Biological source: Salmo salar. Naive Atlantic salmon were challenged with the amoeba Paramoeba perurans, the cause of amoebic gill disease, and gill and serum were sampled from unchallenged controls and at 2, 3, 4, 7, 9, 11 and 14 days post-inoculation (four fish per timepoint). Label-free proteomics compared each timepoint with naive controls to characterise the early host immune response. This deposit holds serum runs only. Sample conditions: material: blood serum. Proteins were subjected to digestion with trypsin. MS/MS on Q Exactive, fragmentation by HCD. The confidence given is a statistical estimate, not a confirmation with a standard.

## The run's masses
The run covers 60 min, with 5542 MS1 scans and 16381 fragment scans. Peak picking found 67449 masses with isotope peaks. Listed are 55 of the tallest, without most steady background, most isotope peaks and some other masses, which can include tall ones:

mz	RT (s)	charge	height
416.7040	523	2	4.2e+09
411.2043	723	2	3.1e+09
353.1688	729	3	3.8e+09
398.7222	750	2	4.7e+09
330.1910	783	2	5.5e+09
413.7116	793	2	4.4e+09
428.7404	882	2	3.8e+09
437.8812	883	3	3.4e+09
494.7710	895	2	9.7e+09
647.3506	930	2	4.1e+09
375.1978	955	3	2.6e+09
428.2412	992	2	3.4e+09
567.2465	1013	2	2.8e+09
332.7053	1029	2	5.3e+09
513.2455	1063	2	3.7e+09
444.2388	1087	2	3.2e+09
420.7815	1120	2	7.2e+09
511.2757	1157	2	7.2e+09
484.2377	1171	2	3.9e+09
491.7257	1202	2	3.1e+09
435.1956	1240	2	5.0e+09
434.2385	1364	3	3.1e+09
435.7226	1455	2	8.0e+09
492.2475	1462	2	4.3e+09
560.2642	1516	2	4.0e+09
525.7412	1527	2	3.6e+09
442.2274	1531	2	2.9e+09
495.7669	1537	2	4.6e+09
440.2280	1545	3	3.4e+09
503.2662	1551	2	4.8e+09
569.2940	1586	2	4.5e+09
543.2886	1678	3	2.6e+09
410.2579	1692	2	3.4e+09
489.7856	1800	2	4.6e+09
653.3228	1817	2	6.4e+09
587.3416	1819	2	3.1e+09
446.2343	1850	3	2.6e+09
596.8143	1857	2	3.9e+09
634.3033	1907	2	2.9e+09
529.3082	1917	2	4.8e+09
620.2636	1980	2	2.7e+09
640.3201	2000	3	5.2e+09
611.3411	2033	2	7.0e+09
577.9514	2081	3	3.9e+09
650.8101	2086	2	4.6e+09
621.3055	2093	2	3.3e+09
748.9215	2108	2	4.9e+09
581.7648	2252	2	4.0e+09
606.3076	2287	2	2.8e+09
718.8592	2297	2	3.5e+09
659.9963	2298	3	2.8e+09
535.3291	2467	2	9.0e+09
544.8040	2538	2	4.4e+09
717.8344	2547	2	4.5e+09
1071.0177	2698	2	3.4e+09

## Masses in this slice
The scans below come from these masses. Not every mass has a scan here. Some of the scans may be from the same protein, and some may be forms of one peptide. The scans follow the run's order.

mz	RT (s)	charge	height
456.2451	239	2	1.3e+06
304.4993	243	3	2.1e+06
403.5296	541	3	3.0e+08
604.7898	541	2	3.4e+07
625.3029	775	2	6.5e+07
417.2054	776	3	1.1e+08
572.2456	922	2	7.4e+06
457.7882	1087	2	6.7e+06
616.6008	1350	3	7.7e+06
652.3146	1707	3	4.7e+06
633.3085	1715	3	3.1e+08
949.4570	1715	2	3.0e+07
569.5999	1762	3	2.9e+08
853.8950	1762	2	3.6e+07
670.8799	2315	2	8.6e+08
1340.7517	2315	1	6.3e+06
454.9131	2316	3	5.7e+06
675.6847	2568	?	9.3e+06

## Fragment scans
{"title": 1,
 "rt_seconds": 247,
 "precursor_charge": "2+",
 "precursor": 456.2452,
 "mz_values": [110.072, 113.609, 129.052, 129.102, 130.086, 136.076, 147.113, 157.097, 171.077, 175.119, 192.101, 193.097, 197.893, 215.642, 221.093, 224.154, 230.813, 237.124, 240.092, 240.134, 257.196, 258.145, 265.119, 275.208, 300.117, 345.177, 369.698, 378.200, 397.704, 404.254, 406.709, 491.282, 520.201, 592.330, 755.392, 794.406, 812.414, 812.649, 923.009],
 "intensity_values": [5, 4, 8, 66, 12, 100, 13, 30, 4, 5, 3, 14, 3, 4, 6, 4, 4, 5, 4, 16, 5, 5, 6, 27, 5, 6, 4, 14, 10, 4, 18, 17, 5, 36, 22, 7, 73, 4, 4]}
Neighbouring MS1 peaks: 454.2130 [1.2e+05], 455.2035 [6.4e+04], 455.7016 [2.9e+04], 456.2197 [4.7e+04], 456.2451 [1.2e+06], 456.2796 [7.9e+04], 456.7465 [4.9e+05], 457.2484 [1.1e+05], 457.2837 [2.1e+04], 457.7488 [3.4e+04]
Fragment assignments:
129.10: a2
130.09: y1-NH3
136.08: imm. Y
147.11: y1
157.10: b2
193.10: int GY-CO
221.09: int GY
237.12: int YT-CO
240.13: int EK-H2O
257.20: y2-H2O
258.15: int EK
265.12: int YT
275.21: y2
345.18: int SEK
378.20: y6++
397.70: y7-H2O++
404.25: y3
406.71: y7++
491.28: y4
592.33: y5
755.39: y6
794.41: y7-H2O
812.41: y7
Proposed peptide: VGYTSEKK
Assignment confidence: 0.99
From: Complement factor H (LOC106595673, A0ABM3CBC1)

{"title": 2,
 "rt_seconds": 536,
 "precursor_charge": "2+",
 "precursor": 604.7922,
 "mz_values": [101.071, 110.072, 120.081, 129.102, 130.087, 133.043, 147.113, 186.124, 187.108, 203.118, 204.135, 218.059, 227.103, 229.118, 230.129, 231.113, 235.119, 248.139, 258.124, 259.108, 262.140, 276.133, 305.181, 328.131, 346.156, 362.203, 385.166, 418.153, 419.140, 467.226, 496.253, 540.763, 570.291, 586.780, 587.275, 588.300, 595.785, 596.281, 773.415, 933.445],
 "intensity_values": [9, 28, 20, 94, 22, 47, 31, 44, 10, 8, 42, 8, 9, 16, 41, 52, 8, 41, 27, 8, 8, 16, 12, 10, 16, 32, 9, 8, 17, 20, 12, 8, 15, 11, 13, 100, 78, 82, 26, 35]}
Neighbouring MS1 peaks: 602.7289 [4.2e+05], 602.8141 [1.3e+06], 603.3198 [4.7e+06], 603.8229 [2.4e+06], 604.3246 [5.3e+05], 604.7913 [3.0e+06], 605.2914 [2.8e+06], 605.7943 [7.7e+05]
Fragment assignments:
101.07: a1
120.08: imm. F
129.10: y1-H2O
130.09: y1-NH3
133.04: imm. C(cam)
147.11: y1
186.12: y2-H2O
187.11: y2-NH3
204.14: y2
218.06: int C(+57.02)G
227.10: int PE
248.14: a2
258.12: b2-H2O
259.11: b2-NH3
276.13: b2
305.18: y3
346.16: int C(+57.02)GK
362.20: y4
418.15: b3-H2O
419.14: b3-NH3
467.23: y9++
540.76: y10++
570.29: y6-H2O
588.30: y6
595.79: p-H2O++
596.28: p-NH3++
773.42: y8
933.45: y9
Proposed peptide: QFC(+57.02)GKPEGTGK
Assignment confidence: 0.99
From: Complement factor H (LOC106595673, A0ABM3CBC1)

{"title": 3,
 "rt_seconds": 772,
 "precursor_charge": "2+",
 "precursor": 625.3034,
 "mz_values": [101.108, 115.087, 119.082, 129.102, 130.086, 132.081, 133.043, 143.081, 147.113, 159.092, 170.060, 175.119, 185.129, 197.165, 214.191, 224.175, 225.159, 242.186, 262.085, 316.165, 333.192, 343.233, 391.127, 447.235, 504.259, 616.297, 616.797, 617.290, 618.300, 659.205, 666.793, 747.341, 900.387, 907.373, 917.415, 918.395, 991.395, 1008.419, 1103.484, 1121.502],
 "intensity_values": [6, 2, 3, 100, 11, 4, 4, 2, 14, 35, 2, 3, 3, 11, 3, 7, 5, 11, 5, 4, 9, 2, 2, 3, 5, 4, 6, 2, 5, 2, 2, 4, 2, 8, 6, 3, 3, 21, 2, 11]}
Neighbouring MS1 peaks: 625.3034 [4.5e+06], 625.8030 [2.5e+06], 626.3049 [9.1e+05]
Fragment assignments:
101.11: a1
129.10: y1-H2O
130.09: y1-NH3
133.04: imm. C(cam)
147.11: y1
159.09: imm. W
214.19: a2
224.18: b2-H2O
225.16: b2-NH3
242.19: b2
262.09: int TC(+57.02)
316.17: y2-NH3
333.19: y2
343.23: b3
391.13: int TC(+57.02)E
447.24: y3
504.26: y4
616.30: p-H2O++
618.30: y5
747.34: y6
900.39: b8-NH3
907.37: y7
917.42: b8
991.40: y8-NH3
1008.42: y8
1103.48: b9
1121.50: y9
Proposed peptide: KLTC(+57.02)ENGNWK
Assignment confidence: 0.99
From: Complement factor H (LOC106595673, A0ABM3CBC1)

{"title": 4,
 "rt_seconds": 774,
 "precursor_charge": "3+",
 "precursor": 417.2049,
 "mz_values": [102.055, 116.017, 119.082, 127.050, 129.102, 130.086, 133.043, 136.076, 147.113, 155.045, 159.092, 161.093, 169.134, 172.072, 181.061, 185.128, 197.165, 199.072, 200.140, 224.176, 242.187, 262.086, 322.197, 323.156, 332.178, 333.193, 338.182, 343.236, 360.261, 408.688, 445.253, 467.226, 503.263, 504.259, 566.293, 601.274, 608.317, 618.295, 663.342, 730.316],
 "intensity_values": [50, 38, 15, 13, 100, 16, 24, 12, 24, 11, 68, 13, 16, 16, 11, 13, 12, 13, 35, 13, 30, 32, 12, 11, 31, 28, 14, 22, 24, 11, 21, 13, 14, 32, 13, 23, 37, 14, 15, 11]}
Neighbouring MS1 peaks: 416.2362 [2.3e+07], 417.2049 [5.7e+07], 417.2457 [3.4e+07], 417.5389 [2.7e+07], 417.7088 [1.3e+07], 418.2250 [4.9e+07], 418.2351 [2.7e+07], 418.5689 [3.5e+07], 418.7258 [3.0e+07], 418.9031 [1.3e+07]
Same neutral mass as scan 3, in a different charge state and at about the same time. Shared peaks include scan 3's b2, b3, y1, y2, y4 and y5.
Fragment assignments:
102.06: imm. E
129.10: y1-H2O
130.09: y1-NH3
133.04: imm. C(cam)
147.11: y1
159.09: imm. W
224.18: b2-H2O
242.19: b2
333.19: y2
343.24: b3
503.26: b4
504.26: y4
601.27: y5-NH3
618.30: y5
730.32: y6-NH3
Proposed peptide: KLTC(+57.02)ENGNWK
Assignment confidence: 0.99
From: Complement factor H (LOC106595673, A0ABM3CBC1)

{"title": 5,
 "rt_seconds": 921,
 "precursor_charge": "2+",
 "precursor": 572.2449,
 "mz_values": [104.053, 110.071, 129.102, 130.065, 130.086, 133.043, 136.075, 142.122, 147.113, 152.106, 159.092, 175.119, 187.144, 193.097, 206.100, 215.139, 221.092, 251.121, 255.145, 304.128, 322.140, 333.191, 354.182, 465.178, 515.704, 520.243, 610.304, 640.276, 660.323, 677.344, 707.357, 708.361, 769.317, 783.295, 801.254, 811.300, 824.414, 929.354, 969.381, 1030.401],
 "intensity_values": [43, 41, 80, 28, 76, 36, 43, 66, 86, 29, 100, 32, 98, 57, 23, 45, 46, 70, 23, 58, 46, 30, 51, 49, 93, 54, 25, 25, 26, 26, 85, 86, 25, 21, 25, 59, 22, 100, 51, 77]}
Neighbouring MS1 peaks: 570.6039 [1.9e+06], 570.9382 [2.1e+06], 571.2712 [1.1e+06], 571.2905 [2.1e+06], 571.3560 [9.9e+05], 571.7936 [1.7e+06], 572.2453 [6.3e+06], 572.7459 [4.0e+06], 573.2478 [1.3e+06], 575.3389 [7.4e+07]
Against scan 3, this peptide measures about 106.12 Da lighter. The peaks in common include that scan's y1 and y2. Shifted by that mass: that scan's b8 to 811.30 (b7 here).
Fragment assignments:
129.10: y1-H2O
130.09: y1-NH3
133.04: imm. C(cam)
147.11: y1
159.09: imm. W
187.14: a2
215.14: b2
333.19: y2
465.18: y7++
515.70: y8++
769.32: y6
811.30: b7
929.35: y7
1030.40: y8
Proposed peptide: LTC(+57.02)ENGNWK with a sodium ion in place of a proton (+21.982 Da) (unlocalised)
Assignment confidence: 0.90
From: Complement factor H (LOC106595673, A0ABM3CBC1)

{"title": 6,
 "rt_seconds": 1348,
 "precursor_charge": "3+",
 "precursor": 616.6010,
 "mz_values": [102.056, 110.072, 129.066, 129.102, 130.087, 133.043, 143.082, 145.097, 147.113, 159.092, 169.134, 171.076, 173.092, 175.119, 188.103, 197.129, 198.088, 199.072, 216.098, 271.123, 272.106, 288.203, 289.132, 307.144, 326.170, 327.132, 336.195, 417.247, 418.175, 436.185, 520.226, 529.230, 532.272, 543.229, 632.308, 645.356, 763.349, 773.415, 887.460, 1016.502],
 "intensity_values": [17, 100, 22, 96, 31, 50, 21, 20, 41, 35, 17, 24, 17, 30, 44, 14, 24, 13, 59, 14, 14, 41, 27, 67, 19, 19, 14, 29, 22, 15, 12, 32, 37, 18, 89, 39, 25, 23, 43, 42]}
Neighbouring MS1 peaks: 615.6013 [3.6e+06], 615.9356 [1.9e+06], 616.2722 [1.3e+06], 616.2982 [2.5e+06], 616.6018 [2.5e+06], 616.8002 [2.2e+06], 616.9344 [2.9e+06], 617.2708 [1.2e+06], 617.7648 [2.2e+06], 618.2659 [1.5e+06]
Fragment assignments:
102.06: imm. E
110.07: imm. H
129.10: y1-H2O
130.09: y1-NH3
133.04: imm. C(cam)
145.10: a2
147.11: y1
159.09: imm. W
173.09: b2
289.13: y2-H2O
307.14: y2
326.17: int PVE
418.18: y3-H2O
436.19: y3
543.23: b9++
632.31: y5
763.35: y6
Proposed peptide: ATC(+57.02)KN(+0.98)GEWHMPVEC(+57.02)K
Assignment confidence: 0.80
Also possible: other (prob. 0.20)
From: Complement factor H (LOC106595673, A0ABM3CBC1), if the peptide is right

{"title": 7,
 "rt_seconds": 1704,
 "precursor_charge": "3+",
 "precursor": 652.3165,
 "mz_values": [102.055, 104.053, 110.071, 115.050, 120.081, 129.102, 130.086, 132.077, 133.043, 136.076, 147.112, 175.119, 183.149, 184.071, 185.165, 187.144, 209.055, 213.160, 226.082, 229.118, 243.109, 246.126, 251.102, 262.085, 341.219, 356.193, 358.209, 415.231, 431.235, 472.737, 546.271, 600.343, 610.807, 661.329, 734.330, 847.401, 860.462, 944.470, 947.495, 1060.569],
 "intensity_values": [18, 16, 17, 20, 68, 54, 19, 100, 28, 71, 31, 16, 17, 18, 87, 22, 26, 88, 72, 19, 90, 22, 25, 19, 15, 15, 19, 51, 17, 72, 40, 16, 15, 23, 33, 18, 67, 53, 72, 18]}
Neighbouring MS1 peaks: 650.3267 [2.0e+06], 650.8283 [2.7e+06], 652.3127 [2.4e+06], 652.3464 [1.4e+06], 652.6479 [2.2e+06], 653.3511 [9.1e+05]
Fragment assignments:
129.10: y1-H2O
130.09: y1-NH3
133.04: imm. C(cam)
136.08: imm. Y
147.11: y1
226.08: b2-NH3
243.11: b2
356.19: b3
358.21: y4
415.23: y5
600.34: y6
610.81: y11++
661.33: y12++
860.46: y8
947.50: y9
1060.57: y10
Proposed peptide: NQIDYTC(+57.02)ISPYK(+57.02)GPGGK
Assignment confidence: 0.90
From: Complement factor H (LOC106595673, A0ABM3CBC1)

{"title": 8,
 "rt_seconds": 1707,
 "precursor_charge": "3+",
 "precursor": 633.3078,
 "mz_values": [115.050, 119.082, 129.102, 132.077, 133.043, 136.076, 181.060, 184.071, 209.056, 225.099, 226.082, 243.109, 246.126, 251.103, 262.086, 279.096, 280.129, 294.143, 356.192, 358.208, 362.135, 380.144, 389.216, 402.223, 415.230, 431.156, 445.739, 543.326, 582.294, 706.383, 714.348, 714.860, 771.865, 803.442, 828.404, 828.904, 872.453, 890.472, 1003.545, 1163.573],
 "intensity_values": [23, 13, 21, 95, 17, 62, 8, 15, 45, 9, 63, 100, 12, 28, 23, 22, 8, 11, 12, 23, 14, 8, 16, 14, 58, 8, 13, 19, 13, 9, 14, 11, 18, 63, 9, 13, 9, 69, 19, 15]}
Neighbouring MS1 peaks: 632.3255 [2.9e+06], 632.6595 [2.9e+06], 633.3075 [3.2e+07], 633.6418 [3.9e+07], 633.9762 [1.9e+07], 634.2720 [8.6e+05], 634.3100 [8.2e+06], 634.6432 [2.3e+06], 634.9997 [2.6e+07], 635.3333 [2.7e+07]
Compared with scan 7, the neutral mass is about 57.03 Da lighter. Shared peaks include scan 7's b2, b3, y4 and y5. Shifted by that mass, divided by the ion's charge: scan 7's y6 to 543.33, y8 to 803.44, y9 to 890.47, y10 to 1003.55, y11++ to 582.29.
Fragment assignments:
115.05: int GG
129.10: y1-H2O
133.04: imm. C(cam)
136.08: imm. Y
225.10: b2-H2O
226.08: b2-NH3
243.11: b2
251.10: int DY-CO
262.09: int TC(+57.02)
279.10: int DY
356.19: b3
358.21: y4
362.14: int DYT-H2O
380.14: int DYT
389.22: int PYK
402.22: y8++
415.23: y5
445.74: y9++
543.33: y6
582.29: y11++
706.38: y7
714.35: y13++
771.87: y14++
803.44: y8
828.40: y15++
828.90: y15++ isotope
872.45: y9-H2O
890.47: y9
1003.55: y10
1163.57: y11
Proposed peptide: NQIDYTC(+57.02)ISPYKGPGGK
Assignment confidence: 0.99
From: Complement factor H (LOC106595673, A0ABM3CBC1)

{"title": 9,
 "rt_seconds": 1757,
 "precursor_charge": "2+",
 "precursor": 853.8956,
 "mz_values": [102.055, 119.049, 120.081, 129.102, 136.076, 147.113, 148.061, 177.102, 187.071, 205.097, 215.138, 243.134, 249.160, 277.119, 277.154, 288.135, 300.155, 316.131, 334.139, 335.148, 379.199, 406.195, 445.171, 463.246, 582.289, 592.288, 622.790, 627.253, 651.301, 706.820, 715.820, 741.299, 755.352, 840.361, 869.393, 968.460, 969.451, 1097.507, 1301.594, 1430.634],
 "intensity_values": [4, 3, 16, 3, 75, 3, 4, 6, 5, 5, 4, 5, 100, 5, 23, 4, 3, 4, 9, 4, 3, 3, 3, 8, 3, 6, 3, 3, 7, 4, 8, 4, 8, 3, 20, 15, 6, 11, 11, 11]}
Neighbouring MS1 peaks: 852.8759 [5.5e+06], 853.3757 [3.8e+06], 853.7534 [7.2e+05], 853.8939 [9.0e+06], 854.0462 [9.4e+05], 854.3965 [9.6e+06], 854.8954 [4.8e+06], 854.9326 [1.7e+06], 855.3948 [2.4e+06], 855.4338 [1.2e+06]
Fragment assignments:
102.06: imm. E
120.08: imm. F
129.10: y1-H2O
136.08: imm. Y
147.11: y1
177.10: int GF-CO
187.07: int EG
205.10: int GF
215.14: int IE-CO
243.13: int IE
249.16: a2
277.12: int FE
277.15: b2
300.16: int IEG
316.13: int EGF-H2O
334.14: int EGF
406.20: b3
463.25: y3
592.29: y4
622.79: y9++
651.30: y10++
706.82: y11-H2O++
715.82: y11++
755.35: y5
869.39: y6
968.46: y7
1097.51: y8
1301.59: y10
1430.63: y11
Proposed peptide: YIEGFEVNYEC(+57.02)RK
Assignment confidence: 0.99
From: Complement factor H (LOC106595673, A0ABM3CBC1)

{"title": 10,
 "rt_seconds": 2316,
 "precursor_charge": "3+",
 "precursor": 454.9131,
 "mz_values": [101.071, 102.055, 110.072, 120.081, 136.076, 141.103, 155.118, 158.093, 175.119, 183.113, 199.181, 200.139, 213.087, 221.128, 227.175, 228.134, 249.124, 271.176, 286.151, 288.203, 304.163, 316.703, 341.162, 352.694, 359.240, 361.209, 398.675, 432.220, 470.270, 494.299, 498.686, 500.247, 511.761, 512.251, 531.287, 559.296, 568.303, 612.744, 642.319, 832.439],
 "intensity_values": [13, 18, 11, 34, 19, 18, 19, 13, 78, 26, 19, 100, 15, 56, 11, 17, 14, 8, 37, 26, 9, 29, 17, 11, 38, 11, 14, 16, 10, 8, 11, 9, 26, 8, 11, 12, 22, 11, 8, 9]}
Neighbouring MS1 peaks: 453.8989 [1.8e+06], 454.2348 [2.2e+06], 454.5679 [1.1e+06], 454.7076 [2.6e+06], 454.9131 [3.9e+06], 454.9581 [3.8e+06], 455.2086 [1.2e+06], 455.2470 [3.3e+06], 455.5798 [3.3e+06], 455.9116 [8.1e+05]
Fragment assignments:
101.07: imm. Q
102.06: imm. E
158.09: y1-NH3
175.12: y1
199.18: int IL-CO
200.14: a2
227.18: int IL
228.13: b2
286.15: y2-H2O
304.16: y2
398.68: y6++
432.22: y3
511.76: y8++
531.29: y4
559.30: y9-H2O++
568.30: y9++
642.32: y5-NH3
832.44: b7
Proposed peptide: NILILDQVQER with a sodium ion in place of a proton (+21.982 Da); the site is not settled
Assignment confidence: 0.90
From: Complement factor H (LOC106595673, A0ABM3CBC1)

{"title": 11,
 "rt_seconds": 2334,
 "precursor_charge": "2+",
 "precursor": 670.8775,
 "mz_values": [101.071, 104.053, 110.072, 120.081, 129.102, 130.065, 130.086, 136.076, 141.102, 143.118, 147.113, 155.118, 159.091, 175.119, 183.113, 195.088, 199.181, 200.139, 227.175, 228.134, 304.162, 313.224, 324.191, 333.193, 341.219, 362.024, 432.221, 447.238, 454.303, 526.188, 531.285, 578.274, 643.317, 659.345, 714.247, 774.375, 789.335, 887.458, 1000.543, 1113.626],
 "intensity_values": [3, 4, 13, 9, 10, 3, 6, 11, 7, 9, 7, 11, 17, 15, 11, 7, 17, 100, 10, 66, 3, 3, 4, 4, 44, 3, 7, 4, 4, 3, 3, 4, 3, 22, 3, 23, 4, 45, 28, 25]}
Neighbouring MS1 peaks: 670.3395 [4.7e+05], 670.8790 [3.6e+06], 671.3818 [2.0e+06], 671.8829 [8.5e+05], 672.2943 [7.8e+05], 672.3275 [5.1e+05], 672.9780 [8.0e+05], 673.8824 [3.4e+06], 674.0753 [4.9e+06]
Compared with scan 10, the neutral mass is about 21.98 Da lighter. The peaks in common include that scan's b2, y1, y2, y3 and y4.
Fragment assignments:
101.07: imm. Q
175.12: y1
199.18: int IL-CO
200.14: a2
227.18: int IL
228.13: b2
304.16: y2
313.22: a3
324.19: b3-NH3
341.22: b3
432.22: y3
454.30: b4
531.29: y4
659.35: y5
774.38: y6
887.46: y7
1000.54: y8
1113.63: y9
Proposed peptide: NILILDQVQER
Assignment confidence: 0.99
From: Complement factor H (LOC106595673, A0ABM3CBC1)

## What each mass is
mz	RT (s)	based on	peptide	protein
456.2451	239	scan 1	VGYTSEKK	Complement factor H (A0ABM3CBC1)
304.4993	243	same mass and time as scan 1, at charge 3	VGYTSEKK	Complement factor H (A0ABM3CBC1)
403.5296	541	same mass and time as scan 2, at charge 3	QFC(+57.02)GKPEGTGK	Complement factor H (A0ABM3CBC1)
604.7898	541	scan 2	QFC(+57.02)GKPEGTGK	Complement factor H (A0ABM3CBC1)
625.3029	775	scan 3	KLTC(+57.02)ENGNWK	Complement factor H (A0ABM3CBC1)
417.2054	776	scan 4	KLTC(+57.02)ENGNWK	Complement factor H (A0ABM3CBC1)
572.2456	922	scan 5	LTC(+57.02)ENGNWK, carrying a sodium ion in place of a proton (+21.982 Da) at an undetermined site	Complement factor H (A0ABM3CBC1)
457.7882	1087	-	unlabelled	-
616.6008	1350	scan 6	ATC(+57.02)KN(+0.98)GEWHMPVEC(+57.02)K (uncertain)	Complement factor H (A0ABM3CBC1), if the peptide is right
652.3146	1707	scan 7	NQIDYTC(+57.02)ISPYK(+57.02)GPGGK	Complement factor H (A0ABM3CBC1)
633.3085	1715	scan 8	NQIDYTC(+57.02)ISPYKGPGGK	Complement factor H (A0ABM3CBC1)
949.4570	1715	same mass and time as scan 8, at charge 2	NQIDYTC(+57.02)ISPYKGPGGK	Complement factor H (A0ABM3CBC1)
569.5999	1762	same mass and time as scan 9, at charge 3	YIEGFEVNYEC(+57.02)RK	Complement factor H (A0ABM3CBC1)
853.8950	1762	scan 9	YIEGFEVNYEC(+57.02)RK	Complement factor H (A0ABM3CBC1)
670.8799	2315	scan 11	NILILDQVQER	Complement factor H (A0ABM3CBC1)
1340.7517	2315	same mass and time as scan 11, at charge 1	NILILDQVQER	Complement factor H (A0ABM3CBC1)
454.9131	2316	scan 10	NILILDQVQER plus a sodium ion in place of a proton (+21.982 Da), site not determined	Complement factor H (A0ABM3CBC1)
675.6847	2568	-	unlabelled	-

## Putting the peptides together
- Scans 1, 2, 3, 4, 5, 7, 8, 9, 10 and 11: 7 peptides of Complement factor H (LOC106595673, A0ABM3CBC1). These scans cover residues 550-557, 599-611, 620-629, 637-658 and 663-679 of its 825 residues. Scan 6 may belong here too.